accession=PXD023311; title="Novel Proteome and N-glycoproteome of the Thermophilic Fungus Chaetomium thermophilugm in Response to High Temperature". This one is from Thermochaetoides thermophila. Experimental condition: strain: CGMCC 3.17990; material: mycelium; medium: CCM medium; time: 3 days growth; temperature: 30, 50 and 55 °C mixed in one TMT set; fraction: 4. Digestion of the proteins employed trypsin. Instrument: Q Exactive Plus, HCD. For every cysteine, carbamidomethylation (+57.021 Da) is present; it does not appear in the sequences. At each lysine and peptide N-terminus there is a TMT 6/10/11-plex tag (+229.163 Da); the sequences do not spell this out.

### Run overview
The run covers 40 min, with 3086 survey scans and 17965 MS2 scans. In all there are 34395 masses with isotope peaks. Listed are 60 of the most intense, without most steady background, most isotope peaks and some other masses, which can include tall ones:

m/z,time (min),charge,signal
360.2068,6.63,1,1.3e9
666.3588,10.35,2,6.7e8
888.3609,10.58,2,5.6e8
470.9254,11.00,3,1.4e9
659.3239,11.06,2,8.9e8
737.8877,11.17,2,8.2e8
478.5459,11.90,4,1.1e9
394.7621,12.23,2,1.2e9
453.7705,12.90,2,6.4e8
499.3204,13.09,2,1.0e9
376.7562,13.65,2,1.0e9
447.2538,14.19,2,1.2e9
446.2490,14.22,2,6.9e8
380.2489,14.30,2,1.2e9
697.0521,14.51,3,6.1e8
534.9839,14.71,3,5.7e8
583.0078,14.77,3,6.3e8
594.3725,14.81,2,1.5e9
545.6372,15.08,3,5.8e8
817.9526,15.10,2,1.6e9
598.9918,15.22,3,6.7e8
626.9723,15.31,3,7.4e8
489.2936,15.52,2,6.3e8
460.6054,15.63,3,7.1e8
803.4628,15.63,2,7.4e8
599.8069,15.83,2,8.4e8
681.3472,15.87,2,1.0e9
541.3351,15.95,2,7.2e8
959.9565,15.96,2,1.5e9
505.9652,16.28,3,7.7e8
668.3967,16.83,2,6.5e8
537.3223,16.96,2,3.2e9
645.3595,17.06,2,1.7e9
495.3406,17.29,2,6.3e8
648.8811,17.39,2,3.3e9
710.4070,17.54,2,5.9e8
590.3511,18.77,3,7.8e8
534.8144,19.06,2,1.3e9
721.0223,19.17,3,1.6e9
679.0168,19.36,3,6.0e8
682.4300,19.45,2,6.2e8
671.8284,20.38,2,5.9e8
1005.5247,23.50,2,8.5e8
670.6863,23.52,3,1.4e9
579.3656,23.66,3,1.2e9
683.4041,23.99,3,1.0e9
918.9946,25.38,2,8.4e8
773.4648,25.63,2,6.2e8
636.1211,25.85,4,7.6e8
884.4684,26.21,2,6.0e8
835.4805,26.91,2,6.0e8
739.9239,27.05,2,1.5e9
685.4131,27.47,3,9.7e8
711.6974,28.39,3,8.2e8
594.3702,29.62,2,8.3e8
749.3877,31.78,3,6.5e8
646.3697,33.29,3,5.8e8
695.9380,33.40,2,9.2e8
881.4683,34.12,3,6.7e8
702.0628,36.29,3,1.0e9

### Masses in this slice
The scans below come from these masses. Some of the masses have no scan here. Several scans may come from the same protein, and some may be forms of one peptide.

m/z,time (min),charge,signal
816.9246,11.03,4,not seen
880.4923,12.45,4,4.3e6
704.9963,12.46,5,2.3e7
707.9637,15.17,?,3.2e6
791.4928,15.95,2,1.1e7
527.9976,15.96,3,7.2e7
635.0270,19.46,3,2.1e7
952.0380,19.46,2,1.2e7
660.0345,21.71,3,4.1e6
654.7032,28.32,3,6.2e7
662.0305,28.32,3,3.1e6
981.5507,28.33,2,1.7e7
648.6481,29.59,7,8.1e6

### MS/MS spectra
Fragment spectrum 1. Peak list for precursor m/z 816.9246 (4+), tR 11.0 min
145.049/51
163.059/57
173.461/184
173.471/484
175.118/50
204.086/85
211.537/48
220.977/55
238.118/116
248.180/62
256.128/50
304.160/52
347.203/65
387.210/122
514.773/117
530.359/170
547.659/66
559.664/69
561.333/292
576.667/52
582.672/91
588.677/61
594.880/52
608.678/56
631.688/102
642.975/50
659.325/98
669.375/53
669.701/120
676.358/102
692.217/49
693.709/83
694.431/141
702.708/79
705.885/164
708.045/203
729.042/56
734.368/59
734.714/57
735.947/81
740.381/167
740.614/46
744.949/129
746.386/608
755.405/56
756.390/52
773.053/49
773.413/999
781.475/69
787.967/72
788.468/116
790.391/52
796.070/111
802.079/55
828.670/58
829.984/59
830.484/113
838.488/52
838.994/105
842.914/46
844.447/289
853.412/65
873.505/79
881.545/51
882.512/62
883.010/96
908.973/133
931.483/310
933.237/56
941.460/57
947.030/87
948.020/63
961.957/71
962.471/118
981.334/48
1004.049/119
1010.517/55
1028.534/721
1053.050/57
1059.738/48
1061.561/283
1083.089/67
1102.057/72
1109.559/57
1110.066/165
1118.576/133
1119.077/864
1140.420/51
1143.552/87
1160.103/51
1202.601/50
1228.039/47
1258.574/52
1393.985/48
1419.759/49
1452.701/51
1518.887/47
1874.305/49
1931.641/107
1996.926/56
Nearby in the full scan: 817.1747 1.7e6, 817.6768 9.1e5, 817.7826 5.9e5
Leading candidate: KKDEAQTSTSENDDPSAPDTITAR
Est. probability: 99%
From: Metallo-beta-lactamase domain-containing protein (CTHT_0035210, G0S6Q4, Chaetomium thermophilum)
Fragment matches: 175.118 -> y1, 238.118 -> int(PSA-18), 256.128 -> int(PSA), 347.203 -> y3, 387.210 -> y7^2+, 514.773 -> y10^2+, 530.359 -> b3^2+, 559.664 -> b9^3+, 561.333 -> y5, 588.677 -> b10^3+, 594.880 -> b4^2+, 631.688 -> b11^3+, 669.701 -> b12^3+, 676.358 -> y6, 694.431 -> b6^2+, 708.045 -> b13^3+, 735.947 -> b7-18^2+, 744.949 -> b7^2+, 746.386 -> b14^3+, 755.405 -> y7-18, 756.390 -> y7-17, 773.413 -> y7, 788.468 -> b8^2+, 829.984 -> b9-18^2+, 830.484 -> b9-17^2+, 838.994 -> b9^2+, 844.447 -> y8, 873.505 -> b10-18^2+, 882.512 -> b10^2+, 883.010 -> b10^2+ isotope, 931.483 -> y9, 947.030 -> b11^2+, 1004.049 -> b12^2+, 1010.517 -> y10-18, 1028.534 -> y10, 1053.050 -> b13-17^2+, 1061.561 -> b13^2+, 1110.066 -> b14-18^2+, 1119.077 -> b14^2+, 1143.552 -> y11, 1202.601 -> b16-17^2+

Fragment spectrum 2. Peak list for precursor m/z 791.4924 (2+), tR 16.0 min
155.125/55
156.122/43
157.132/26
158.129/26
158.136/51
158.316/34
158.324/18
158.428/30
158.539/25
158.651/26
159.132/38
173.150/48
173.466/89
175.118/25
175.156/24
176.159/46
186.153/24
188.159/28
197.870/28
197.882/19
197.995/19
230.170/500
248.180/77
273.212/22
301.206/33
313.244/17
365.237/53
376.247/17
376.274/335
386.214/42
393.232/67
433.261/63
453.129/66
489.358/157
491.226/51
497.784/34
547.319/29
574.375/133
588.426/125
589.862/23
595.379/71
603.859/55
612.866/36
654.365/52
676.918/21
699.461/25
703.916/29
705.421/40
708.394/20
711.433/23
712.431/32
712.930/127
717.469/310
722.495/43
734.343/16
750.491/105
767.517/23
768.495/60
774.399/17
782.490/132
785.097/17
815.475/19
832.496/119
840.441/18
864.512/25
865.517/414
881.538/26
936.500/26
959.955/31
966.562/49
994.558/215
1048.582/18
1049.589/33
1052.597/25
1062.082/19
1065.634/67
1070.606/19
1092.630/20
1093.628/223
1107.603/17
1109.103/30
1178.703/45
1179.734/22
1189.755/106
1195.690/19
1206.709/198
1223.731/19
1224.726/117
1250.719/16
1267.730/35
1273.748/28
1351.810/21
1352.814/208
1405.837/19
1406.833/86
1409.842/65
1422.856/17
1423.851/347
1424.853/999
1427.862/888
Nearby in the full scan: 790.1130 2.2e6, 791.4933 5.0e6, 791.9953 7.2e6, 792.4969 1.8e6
Leading candidate: YKDEVLK
Est. probability: 99%
From: dihydrolipoyllysine-residue succinyltransferase (CTHT_0048180, G0SAX9, Chaetomium thermophilum)
Fragment matches: 230.170 -> intact tag, 365.237 -> a1, 376.274 -> y1, 393.232 -> b1, 489.358 -> y2, 497.784 -> b4^2+, 547.319 -> b5^2+, 588.426 -> y3, 595.379 -> y6^2+, 603.859 -> b6^2+, 699.461 -> y4-18, 717.469 -> y4, 722.495 -> a2, 750.491 -> b2, 782.490 -> prec-18^2+, 815.475 -> y5-17, 832.496 -> y5, 865.517 -> b3, 966.562 -> a4, 994.558 -> b4, 1065.634 -> a5, 1093.628 -> b5, 1189.755 -> y6, 1206.709 -> b6

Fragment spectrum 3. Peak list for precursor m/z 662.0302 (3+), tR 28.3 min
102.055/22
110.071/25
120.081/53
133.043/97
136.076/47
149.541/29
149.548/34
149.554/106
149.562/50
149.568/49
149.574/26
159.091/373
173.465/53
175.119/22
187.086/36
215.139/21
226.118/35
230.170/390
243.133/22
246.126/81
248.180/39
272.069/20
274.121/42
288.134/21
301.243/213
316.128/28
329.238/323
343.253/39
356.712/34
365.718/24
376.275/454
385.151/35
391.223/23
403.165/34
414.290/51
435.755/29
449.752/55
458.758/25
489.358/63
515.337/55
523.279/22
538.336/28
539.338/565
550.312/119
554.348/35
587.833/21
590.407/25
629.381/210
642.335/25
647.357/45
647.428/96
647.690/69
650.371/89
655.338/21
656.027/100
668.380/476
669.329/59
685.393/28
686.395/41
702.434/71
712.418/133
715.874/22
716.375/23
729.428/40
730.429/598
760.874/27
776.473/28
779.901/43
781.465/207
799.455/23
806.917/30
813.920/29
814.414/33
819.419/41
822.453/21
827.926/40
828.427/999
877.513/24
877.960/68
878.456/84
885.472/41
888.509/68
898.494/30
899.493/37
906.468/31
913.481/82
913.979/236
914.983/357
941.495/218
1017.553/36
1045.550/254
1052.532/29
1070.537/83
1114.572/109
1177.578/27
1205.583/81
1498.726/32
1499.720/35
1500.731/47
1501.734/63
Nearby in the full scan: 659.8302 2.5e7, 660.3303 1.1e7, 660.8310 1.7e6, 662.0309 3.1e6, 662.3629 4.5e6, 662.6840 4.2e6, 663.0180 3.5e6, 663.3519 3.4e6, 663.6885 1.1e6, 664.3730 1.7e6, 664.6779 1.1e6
Leading candidate: VPQMAESITEGTLK and a sodium ion in place of a proton (+21.982 Da), position not fixed by the fragments
Est. probability: 90%
From: dihydrolipoyllysine-residue succinyltransferase (CTHT_0048180, G0SAX9, Chaetomium thermophilum)
Fragment matches: 102.055 -> immonium E, 230.170 -> intact tag, 301.243 -> a1, 329.238 -> b1, 376.275 -> y1, 489.358 -> y2, 550.312 -> y8^2+, 554.348 -> b3, 590.407 -> y3, 647.428 -> y4, 656.027 -> prec-18^3+, 685.393 -> b4, 715.874 -> y11^2+, 716.375 -> y11^2+ isotope, 779.901 -> y12^2+, 819.419 -> y13-18^2+, 828.427 -> y13^2+, 885.472 -> b6, 899.493 -> y6

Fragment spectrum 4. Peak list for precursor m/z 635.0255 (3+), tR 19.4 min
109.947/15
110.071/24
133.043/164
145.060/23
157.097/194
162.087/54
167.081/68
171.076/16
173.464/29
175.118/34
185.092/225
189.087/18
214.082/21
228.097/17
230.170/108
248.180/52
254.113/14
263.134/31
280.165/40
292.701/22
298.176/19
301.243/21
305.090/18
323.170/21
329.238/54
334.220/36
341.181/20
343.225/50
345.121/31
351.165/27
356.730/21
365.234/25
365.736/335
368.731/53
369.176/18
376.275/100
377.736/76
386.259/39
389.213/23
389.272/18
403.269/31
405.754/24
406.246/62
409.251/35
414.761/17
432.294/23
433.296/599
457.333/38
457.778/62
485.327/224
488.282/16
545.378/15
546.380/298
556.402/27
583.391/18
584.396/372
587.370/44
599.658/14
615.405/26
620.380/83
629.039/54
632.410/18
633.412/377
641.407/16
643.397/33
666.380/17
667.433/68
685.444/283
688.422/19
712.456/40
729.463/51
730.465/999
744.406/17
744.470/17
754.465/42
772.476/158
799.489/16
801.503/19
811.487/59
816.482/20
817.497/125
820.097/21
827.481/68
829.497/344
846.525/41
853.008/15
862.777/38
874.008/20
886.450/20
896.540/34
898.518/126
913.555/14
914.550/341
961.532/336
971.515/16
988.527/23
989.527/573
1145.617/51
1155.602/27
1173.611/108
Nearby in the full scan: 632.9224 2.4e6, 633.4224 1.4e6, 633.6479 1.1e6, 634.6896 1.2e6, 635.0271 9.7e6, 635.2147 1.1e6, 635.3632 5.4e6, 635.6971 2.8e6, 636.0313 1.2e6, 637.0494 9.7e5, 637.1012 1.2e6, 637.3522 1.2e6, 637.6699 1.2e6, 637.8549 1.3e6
Leading candidate: VGVVTSGCPSPSLGK
Est. probability: 99%
From: Aminomethyltransferase (CTHT_0009890, G0S0G0, Chaetomium thermophilum)
Fragment matches: 133.043 -> immonium C(cam), 145.060 -> int(SG), 157.097 -> int(GV), 167.081 -> int(PS-18), 171.076 -> int(TS-18), 185.092 -> int(PS), 189.087 -> int(TS), 230.170 -> intact tag, 280.165 -> int(PSL-18), 298.176 -> int(PSL), 301.243 -> a1, 305.090 -> int(SGC), 329.238 -> b1, 345.121 -> int(CPS), 356.730 -> y5-18^2+, 365.736 -> y5^2+, 369.176 -> int(PSPS), 376.275 -> y1, 386.259 -> b2, 409.251 -> y6^2+, 433.296 -> y2, 457.333 -> a3, 457.778 -> y7^2+, 485.327 -> b3, 546.380 -> y3, 556.402 -> a4, 584.396 -> b4, 615.405 -> y4-18, 633.412 -> y4, 667.433 -> b5-18, 685.444 -> b5, 712.456 -> y5-18, 730.465 -> y5, 754.465 -> b6-18, 772.476 -> b6, 799.489 -> y6-18, 801.503 -> a7, 811.487 -> b7-18, 817.497 -> y6, 829.497 -> b7, 896.540 -> y7-18, 914.550 -> y7, 961.532 -> a8, 971.515 -> b8-18, 989.527 -> b8, 1145.617 -> a10, 1155.602 -> b10-18, 1173.611 -> b10

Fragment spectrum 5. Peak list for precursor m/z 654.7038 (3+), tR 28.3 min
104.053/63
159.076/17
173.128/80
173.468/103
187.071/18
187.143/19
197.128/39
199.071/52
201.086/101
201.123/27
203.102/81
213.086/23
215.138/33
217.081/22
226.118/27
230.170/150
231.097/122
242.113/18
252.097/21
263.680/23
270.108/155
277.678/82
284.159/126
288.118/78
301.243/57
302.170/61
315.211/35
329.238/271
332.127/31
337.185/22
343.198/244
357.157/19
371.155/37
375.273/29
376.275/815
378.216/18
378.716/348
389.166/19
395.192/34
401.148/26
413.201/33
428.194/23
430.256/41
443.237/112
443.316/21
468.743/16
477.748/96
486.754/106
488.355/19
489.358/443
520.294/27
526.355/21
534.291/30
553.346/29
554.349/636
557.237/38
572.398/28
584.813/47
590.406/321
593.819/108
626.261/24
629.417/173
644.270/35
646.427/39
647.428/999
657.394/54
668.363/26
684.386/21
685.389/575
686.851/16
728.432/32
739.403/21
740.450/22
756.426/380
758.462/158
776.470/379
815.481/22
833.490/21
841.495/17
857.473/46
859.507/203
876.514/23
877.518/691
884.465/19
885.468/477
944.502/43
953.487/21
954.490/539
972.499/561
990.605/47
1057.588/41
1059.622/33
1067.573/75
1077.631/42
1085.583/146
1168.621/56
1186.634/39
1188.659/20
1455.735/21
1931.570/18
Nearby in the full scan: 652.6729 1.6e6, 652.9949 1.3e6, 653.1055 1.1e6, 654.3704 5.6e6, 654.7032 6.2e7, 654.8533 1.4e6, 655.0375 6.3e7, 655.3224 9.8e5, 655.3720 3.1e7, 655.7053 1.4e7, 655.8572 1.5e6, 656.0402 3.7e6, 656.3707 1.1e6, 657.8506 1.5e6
Relative to scan 3, the neutral mass is about 21.98 Da lighter. Recurring here: scan 3's b1, b3, b4, b6, y1, y2, y3 and y4. Moved by the same mass: that scan's y6 to 877.518.
Leading candidate: VPQMAESITEGTLK
Est. probability: 99%
From: dihydrolipoyllysine-residue succinyltransferase (CTHT_0048180, G0SAX9, Chaetomium thermophilum)
Fragment matches: 104.053 -> immonium M, 159.076 -> int(GT), 173.128 -> int(SI-28), 187.071 -> int(EG), 187.143 -> int(IT-28), 197.128 -> int(IT-18), 199.071 -> int(ES-18), 201.086 -> int(AE), 201.123 -> int(SI), 203.102 -> int(TE-28), 213.086 -> int(TE-18), 215.138 -> int(IT), 217.081 -> int(ES), 226.118 -> int(PQ), 230.170 -> intact tag, 231.097 -> int(TE), 270.108 -> int(AES-18), 284.159 -> int(SIT-18), 288.118 -> int(AES), 301.243 -> a1, 302.170 -> int(SIT), 315.211 -> y4-18^2+, 329.238 -> b1, 332.127 -> int(MAE), 357.157 -> int(PQM), 376.275 -> y1, 389.166 -> int(TEGT), 428.194 -> int(PQMA), 430.256 -> y6-18^2+, 489.358 -> y2, 526.355 -> a3, 554.349 -> b3, 557.237 -> int(PQMAE), 572.398 -> y3-18, 590.406 -> y3, 629.417 -> y4-18, 644.270 -> int(PQMAES), 647.428 -> y4, 657.394 -> a4, 668.363 -> b4-17, 685.389 -> b4, 728.432 -> a5, 739.403 -> b5-17, 756.426 -> b5, 758.462 -> y5-18, 776.470 -> y5, 857.473 -> a6, 859.507 -> y6-18, 877.518 -> y6, 885.468 -> b6, 944.502 -> a7, 954.490 -> b7-18, 972.499 -> b7, 990.605 -> y7, 1057.588 -> a8, 1059.622 -> y8-18, 1067.573 -> b8-18, 1077.631 -> y8, 1085.583 -> b8, 1168.621 -> b9-18, 1186.634 -> b9, 1188.659 -> y9-18, 1455.735 -> b12-18

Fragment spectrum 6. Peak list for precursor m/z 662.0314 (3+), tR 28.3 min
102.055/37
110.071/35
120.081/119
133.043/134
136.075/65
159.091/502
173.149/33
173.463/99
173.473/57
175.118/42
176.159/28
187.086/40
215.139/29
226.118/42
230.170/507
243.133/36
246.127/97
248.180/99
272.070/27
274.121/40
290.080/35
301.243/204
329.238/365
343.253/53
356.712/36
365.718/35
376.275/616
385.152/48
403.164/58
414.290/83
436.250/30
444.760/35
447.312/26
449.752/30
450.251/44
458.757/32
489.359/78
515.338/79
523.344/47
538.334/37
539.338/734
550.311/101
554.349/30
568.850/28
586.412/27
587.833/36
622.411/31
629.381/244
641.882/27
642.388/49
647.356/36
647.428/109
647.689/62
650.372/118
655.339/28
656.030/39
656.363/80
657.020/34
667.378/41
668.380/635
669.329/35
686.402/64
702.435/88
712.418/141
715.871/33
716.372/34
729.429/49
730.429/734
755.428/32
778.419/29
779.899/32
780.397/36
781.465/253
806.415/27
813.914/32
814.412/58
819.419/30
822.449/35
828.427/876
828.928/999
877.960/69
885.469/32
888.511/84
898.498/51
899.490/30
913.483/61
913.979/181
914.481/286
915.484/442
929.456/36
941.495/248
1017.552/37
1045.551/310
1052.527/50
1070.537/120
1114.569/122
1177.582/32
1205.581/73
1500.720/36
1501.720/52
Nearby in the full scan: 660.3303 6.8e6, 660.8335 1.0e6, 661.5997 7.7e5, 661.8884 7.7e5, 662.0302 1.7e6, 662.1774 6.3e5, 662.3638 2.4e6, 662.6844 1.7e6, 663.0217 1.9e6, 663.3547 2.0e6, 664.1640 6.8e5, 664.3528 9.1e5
Same precursor as scan 3 and at about the same time. Recurring here: scan 3's b6, y1, y2, y4, y8^2+, y11^2+, y12^2+ and y13^2+.
Leading candidate: VPQMAESITEGTLK plus a sodium ion in place of a proton (+21.982 Da), site not determined
Est. probability: 90%
From: dihydrolipoyllysine-residue succinyltransferase (CTHT_0048180, G0SAX9, Chaetomium thermophilum)
Fragment matches: 102.055 -> immonium E, 230.170 -> intact tag, 301.243 -> a1, 329.238 -> b1, 376.275 -> y1, 450.251 -> y6^2+, 489.359 -> y2, 550.311 -> y8^2+, 554.349 -> b3, 647.428 -> y4, 656.030 -> prec-18^3+, 656.363 -> prec-18^3+ isotope, 667.378 -> b4-18, 715.871 -> y11^2+, 716.372 -> y11^2+ isotope, 779.899 -> y12^2+, 780.397 -> y12^2+ isotope, 819.419 -> y13-18^2+, 828.427 -> y13^2+, 828.928 -> y13^2+ isotope, 885.469 -> b6

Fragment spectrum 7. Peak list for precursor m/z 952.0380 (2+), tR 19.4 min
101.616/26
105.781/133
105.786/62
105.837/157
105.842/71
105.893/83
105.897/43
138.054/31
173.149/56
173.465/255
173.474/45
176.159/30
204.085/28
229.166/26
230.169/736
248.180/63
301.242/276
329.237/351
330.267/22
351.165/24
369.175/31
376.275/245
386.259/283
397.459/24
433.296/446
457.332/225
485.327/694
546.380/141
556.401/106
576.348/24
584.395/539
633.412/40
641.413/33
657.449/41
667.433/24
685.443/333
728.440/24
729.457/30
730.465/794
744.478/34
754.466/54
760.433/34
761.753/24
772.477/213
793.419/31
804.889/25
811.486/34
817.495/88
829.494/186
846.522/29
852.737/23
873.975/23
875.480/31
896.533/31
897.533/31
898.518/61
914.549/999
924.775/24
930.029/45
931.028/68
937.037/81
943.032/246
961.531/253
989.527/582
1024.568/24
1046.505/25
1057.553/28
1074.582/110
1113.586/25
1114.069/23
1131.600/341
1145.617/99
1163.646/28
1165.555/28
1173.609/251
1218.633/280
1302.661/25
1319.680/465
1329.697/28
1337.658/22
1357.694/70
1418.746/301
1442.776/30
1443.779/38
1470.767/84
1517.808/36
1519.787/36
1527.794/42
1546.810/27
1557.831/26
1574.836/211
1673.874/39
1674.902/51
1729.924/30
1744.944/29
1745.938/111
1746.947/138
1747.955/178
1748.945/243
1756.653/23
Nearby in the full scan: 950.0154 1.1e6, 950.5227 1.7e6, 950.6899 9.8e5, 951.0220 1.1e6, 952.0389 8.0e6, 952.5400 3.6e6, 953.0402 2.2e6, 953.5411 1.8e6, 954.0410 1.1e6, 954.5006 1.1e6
The same neutral mass as scan 4, in a different charge state and at about the same time. Shared peaks include that scan's b10, y1, y2, y3, y4, y5, y6 and y7.
Leading candidate: VGVVTSGCPSPSLGK
Est. probability: 99%
From: Aminomethyltransferase (CTHT_0009890, G0S0G0, Chaetomium thermophilum)
Fragment matches: 230.169 -> intact tag, 301.242 -> a1, 329.237 -> b1, 369.175 -> int(PSPS), 376.275 -> y1, 386.259 -> b2, 433.296 -> y2, 457.332 -> a3, 485.327 -> b3, 546.380 -> y3, 556.401 -> a4, 584.395 -> b4, 633.412 -> y4, 657.449 -> a5, 667.433 -> b5-18, 685.443 -> b5, 730.465 -> y5, 744.478 -> a6, 754.466 -> b6-18, 772.477 -> b6, 811.486 -> b7-18, 817.495 -> y6, 829.494 -> b7, 896.533 -> y7-18, 897.533 -> y7-18 isotope, 914.549 -> y7, 943.032 -> prec-18^2+, 961.531 -> a8, 989.527 -> b8, 1057.553 -> y8-17, 1074.582 -> y8, 1113.586 -> y9-18, 1131.600 -> y9, 1145.617 -> a10, 1173.609 -> b10, 1218.633 -> y10, 1302.661 -> y11-17, 1319.680 -> y11, 1329.697 -> a12, 1357.694 -> b12, 1418.746 -> y12, 1442.776 -> a13, 1443.779 -> a13 isotope, 1470.767 -> b13, 1517.808 -> y13, 1527.794 -> b14, 1574.836 -> y14

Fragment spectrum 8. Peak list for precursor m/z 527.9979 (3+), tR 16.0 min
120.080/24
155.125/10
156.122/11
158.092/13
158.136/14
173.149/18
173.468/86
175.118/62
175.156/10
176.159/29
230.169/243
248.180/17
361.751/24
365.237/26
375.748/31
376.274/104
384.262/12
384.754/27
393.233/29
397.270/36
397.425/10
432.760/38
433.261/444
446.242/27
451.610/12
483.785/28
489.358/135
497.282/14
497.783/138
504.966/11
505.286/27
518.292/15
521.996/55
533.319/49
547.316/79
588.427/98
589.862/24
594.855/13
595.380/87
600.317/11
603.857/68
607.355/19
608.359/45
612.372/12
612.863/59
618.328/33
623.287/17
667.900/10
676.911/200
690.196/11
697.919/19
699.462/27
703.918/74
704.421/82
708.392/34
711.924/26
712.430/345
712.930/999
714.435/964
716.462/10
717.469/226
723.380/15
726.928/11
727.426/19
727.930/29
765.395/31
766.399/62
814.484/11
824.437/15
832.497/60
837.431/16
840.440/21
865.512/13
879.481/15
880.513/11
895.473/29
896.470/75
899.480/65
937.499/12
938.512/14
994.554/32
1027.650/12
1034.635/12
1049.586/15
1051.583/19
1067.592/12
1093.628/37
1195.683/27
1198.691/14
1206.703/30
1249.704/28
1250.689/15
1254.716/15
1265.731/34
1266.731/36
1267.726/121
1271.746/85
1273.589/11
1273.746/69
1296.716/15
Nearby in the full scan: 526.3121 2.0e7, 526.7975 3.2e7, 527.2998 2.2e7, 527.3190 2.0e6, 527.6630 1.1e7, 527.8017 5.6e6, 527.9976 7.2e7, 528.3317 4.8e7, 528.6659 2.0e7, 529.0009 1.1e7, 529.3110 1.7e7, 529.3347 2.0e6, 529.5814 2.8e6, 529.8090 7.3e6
The same neutral mass as scan 2, in a different charge state and at about the same time. Recurring here: that scan's b6, b6^2+, y1, y2, y3, y4, y5 and y6^2+.
Leading candidate: YKDEVLK
Est. probability: 99%
From: dihydrolipoyllysine-residue succinyltransferase (CTHT_0048180, G0SAX9, Chaetomium thermophilum)
Fragment matches: 230.169 -> intact tag, 365.237 -> a1, 375.748 -> b2^2+, 376.274 -> y1, 393.233 -> b1, 433.261 -> b3^2+, 489.358 -> y2, 497.783 -> b4^2+, 521.996 -> prec-18^3+, 547.316 -> b5^2+, 588.427 -> y3, 594.855 -> b6-18^2+, 595.380 -> y6^2+, 603.857 -> b6^2+, 699.462 -> y4-18, 717.469 -> y4, 814.484 -> y5-18, 832.497 -> y5, 865.512 -> b3, 994.554 -> b4, 1093.628 -> b5, 1206.703 -> b6

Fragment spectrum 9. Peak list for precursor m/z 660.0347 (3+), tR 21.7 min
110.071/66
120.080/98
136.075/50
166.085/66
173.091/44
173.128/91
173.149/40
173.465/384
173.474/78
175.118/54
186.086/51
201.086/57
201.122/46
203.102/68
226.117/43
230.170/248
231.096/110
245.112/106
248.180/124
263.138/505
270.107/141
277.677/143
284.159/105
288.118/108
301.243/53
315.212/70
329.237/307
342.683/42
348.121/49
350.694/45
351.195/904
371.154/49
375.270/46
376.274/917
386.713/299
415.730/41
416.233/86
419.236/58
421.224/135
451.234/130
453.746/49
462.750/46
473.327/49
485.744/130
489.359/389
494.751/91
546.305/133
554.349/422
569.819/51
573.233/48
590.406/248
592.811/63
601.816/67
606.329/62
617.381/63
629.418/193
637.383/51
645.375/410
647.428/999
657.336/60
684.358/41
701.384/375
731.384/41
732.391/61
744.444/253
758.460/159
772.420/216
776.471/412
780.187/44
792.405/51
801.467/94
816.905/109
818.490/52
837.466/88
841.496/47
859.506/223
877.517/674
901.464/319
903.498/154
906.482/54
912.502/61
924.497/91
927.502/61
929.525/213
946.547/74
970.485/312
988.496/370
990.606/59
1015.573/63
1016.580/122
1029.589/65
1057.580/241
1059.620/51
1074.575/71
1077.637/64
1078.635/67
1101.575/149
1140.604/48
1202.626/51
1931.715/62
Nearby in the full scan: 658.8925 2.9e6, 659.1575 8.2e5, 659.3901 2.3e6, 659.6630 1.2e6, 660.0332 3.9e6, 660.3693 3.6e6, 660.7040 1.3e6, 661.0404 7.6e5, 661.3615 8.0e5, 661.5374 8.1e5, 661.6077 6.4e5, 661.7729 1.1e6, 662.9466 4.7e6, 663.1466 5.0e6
Relative to scan 5, this peptide measures about 15.99 Da heavier. Shared peaks include that scan's y1, y2, y3, y4, y5, y6, y7 and y8. Moved by the same mass: that scan's b4 to 701.384, b5 to 772.420, b6 to 901.464, b7 to 988.496, b8 to 1101.575.
Leading candidate: VPQM(ox)AESITEGTLK
Est. probability: 99%
From: dihydrolipoyllysine-residue succinyltransferase (CTHT_0048180, G0SAX9, Chaetomium thermophilum)
Fragment matches: 173.091 -> int(AE-28), 173.128 -> int(SI-28), 201.086 -> int(AE), 201.122 -> int(SI), 203.102 -> int(TE-28), 226.117 -> int(PQ), 230.170 -> intact tag, 231.096 -> int(TE), 270.107 -> int(AES-18), 288.118 -> int(AES), 301.243 -> a1, 315.212 -> y4-18^2+, 329.237 -> b1, 348.121 -> int(M(ox)AE), 376.274 -> y1, 489.359 -> y2, 554.349 -> b3, 573.233 -> int(PQM(ox)AE), 590.406 -> y3, 629.418 -> y4-18, 637.383 -> b4-64, 647.428 -> y4, 684.358 -> b4-17, 701.384 -> b4, 758.460 -> y5-18, 772.420 -> b5, 776.471 -> y5, 837.466 -> b6-64, 859.506 -> y6-18, 877.517 -> y6, 901.464 -> b6, 924.497 -> b7-64, 970.485 -> b7-18, 988.496 -> b7, 990.606 -> y7, 1059.620 -> y8-18, 1077.637 -> y8, 1078.635 -> y8 isotope, 1101.575 -> b8, 1202.626 -> b9

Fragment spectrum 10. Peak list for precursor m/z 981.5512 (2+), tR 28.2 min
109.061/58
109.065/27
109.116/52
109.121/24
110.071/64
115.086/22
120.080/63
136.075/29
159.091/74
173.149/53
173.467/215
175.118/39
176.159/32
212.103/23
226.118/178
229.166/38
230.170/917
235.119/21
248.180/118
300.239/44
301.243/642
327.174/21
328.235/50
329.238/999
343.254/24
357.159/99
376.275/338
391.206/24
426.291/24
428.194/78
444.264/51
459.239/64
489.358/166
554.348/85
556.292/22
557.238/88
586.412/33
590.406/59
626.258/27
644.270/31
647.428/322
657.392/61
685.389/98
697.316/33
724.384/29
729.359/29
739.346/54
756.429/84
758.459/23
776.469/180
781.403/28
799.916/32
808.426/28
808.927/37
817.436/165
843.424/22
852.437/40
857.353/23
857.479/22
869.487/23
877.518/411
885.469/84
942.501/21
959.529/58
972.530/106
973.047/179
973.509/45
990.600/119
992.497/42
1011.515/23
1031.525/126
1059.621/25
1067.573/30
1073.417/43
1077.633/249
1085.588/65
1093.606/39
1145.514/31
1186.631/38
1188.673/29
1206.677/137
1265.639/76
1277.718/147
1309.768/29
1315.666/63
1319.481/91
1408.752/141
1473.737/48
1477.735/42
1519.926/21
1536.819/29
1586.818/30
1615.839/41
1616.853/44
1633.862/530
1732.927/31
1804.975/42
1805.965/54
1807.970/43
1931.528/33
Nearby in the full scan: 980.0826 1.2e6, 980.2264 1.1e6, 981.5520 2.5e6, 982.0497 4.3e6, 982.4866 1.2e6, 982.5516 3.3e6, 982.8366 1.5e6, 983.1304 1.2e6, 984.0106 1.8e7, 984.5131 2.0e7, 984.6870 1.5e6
Same neutral mass as scan 5, at another charge and at about the same time. Shared peaks include that scan's y1, y2, y3, y4, y5, y6, y7 and y8.
Leading candidate: VPQMAESITEGTLK
Est. probability: 99%
From: dihydrolipoyllysine-residue succinyltransferase (CTHT_0048180, G0SAX9, Chaetomium thermophilum)
Fragment matches: 226.118 -> int(PQ), 230.170 -> intact tag, 301.243 -> a1, 329.238 -> b1, 357.159 -> int(PQM), 376.275 -> y1, 426.291 -> b2, 428.194 -> int(PQMA), 489.358 -> y2, 554.348 -> b3, 557.238 -> int(PQMAE), 590.406 -> y3, 644.270 -> int(PQMAES), 647.428 -> y4, 657.392 -> a4, 685.389 -> b4, 756.429 -> b5, 758.459 -> y5-18, 776.469 -> y5, 808.426 -> y13-18^2+, 808.927 -> y13-17^2+, 817.436 -> y13^2+, 857.479 -> a6, 877.518 -> y6, 885.469 -> b6, 990.600 -> y7, 1059.621 -> y8-18, 1067.573 -> b8-18, 1077.633 -> y8, 1085.588 -> b8, 1186.631 -> b9, 1188.673 -> y9-18, 1206.677 -> y9, 1277.718 -> y10, 1315.666 -> b10, 1408.752 -> y11, 1473.737 -> b12, 1536.819 -> y12, 1586.818 -> b13, 1615.839 -> y13-18, 1616.853 -> y13-18 isotope, 1633.862 -> y13

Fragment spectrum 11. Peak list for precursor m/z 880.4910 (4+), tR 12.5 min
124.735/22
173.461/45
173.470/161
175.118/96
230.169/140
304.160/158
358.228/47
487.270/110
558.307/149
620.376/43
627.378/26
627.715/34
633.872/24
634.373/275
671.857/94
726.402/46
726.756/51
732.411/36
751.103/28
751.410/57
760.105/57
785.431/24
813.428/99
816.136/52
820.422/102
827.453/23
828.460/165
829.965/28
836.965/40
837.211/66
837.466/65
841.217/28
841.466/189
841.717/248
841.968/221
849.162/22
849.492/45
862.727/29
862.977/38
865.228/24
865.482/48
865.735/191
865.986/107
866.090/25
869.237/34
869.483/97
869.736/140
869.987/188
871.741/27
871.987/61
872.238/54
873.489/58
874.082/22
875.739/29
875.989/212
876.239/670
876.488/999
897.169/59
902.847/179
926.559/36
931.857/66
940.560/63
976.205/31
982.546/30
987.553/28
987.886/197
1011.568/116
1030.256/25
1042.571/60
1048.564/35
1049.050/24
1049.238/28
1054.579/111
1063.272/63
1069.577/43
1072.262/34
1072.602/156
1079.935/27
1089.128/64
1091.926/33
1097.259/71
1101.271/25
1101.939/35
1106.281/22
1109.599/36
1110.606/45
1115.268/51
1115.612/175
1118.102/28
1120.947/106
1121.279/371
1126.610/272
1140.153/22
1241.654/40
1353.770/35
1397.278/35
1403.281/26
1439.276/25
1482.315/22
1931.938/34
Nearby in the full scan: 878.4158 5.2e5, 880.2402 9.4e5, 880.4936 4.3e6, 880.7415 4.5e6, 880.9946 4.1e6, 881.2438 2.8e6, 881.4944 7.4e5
Leading candidate: QEAPASPKPASKPAETPAVTLGNREER
Est. probability: 99%
From: dihydrolipoyllysine-residue succinyltransferase (CTHT_0048180, G0SAX9, Chaetomium thermophilum)
Fragment matches: 175.118 -> y1, 230.169 -> intact tag, 304.160 -> y2, 358.228 -> b1, 487.270 -> b2, 558.307 -> b3, 627.378 -> b12^3+, 627.715 -> b12^3+ isotope, 634.373 -> b8^2+, 671.857 -> y12^2+, 726.402 -> b5, 751.410 -> y19^3+, 760.105 -> b16^3+, 785.431 -> a6, 813.428 -> b6, 816.136 -> b18^3+, 820.422 -> y15^2+, 849.162 -> b19^3+, 849.492 -> b19^3+ isotope, 875.989 -> prec-18^4+, 876.239 -> prec-17^4+, 876.488 -> prec-17^4+ isotope, 902.847 -> y21^3+, 931.857 -> y22^3+, 940.560 -> b12^2+, 987.886 -> y24^3+, 1011.568 -> y25^3+, 1042.571 -> y17^2+, 1054.579 -> y26^3+, 1069.577 -> y18-17^2+, 1072.602 -> b25^3+, 1089.128 -> b15^2+, 1115.612 -> b26^3+, 1118.102 -> y19-17^2+, 1126.610 -> y19^2+, 1241.654 -> y11, 1353.770 -> y21^2+, 1397.278 -> y22^2+

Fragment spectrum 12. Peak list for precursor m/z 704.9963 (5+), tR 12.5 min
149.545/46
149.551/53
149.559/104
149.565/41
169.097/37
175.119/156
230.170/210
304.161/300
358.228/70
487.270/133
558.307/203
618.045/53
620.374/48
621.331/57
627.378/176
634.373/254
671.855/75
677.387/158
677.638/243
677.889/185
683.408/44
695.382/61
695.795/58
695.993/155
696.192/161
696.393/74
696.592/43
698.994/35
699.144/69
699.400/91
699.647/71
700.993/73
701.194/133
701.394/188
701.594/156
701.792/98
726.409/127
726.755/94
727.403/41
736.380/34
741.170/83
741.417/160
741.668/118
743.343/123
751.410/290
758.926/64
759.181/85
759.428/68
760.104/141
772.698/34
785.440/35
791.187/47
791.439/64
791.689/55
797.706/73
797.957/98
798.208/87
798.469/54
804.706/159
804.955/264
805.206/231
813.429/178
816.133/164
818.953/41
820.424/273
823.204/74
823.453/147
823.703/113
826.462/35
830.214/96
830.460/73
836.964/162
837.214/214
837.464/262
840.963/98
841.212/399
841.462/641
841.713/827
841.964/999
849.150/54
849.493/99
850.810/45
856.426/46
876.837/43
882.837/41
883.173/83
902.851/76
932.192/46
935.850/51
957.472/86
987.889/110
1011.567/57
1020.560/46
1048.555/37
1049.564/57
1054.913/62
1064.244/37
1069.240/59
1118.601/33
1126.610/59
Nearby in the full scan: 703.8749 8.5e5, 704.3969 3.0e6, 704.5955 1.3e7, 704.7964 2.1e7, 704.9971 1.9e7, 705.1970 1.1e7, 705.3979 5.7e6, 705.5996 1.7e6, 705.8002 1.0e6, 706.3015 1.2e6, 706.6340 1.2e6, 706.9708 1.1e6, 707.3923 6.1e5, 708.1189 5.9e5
Leading candidate: QEAPASPKPASKPAETPAVTLGNREER as its M+2 isotope
Est. probability: 99%
From: dihydrolipoyllysine-residue succinyltransferase (CTHT_0048180, G0SAX9, Chaetomium thermophilum)
Fragment matches: 175.119 -> y1, 230.170 -> intact tag, 304.161 -> y2, 358.228 -> b1, 487.270 -> b2, 558.307 -> b3, 621.331 -> y11^2+, 627.378 -> b12^3+, 634.373 -> b8^2+, 671.855 -> y12^2+, 683.408 -> b14^3+, 695.382 -> y17^3+, 700.993 -> prec-18^5+, 701.194 -> prec-17^5+, 701.394 -> prec-17^5+ isotope, 701.594 -> prec-17^5+ 2nd isotope, 701.792 -> prec-17^5+ 3rd isotope, 736.380 -> y13^2+, 743.343 -> y6-17, 751.410 -> y19^3+, 760.104 -> b16^3+, 813.429 -> b6, 816.133 -> b18^3+, 820.424 -> y15^2+, 849.150 -> b19^3+, 856.426 -> y7-17, 882.837 -> b20^3+, 883.173 -> b20^3+ isotope, 902.851 -> y21^3+, 957.472 -> y8-17, 987.889 -> y24^3+, 1011.567 -> y25^3+, 1126.610 -> y19^2+

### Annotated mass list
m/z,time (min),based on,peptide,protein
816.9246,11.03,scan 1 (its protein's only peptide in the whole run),KKDEAQTSTSENDDPSAPDTITAR,Metallo-beta-lactamase domain-containing protein (G0S6Q4) (rests on one peptide)
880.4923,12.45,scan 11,QEAPASPKPASKPAETPAVTLGNREER,dihydrolipoyllysine-residue succinyltransferase (G0SAX9)
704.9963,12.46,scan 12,QEAPASPKPASKPAETPAVTLGNREER as its M+2 isotope,dihydrolipoyllysine-residue succinyltransferase (G0SAX9)
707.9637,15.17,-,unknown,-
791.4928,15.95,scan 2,YKDEVLK,dihydrolipoyllysine-residue succinyltransferase (G0SAX9)
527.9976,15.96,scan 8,YKDEVLK,dihydrolipoyllysine-residue succinyltransferase (G0SAX9)
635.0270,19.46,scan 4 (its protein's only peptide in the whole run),VGVVTSGCPSPSLGK,Aminomethyltransferase (G0S0G0) (rests on one peptide)
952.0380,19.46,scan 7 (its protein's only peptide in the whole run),VGVVTSGCPSPSLGK,Aminomethyltransferase (G0S0G0) (rests on one peptide)
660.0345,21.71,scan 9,VPQM(ox)AESITEGTLK,dihydrolipoyllysine-residue succinyltransferase (G0SAX9)
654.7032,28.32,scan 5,VPQMAESITEGTLK,dihydrolipoyllysine-residue succinyltransferase (G0SAX9)
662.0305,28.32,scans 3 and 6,VPQMAESITEGTLK + a sodium ion in place of a proton (+21.982 Da) (site open),dihydrolipoyllysine-residue succinyltransferase (G0SAX9)
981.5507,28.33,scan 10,VPQMAESITEGTLK,dihydrolipoyllysine-residue succinyltransferase (G0SAX9)
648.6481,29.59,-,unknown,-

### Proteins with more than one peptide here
- Scans 2, 3, 5, 6, 8, 9, 10, 11 and 12: 3 peptides of dihydrolipoyllysine-residue succinyltransferase (CTHT_0048180, G0SAX9, Chaetomium thermophilum). These scans cover residues 45-58, 164-190 and 233-239 of its 420 residues.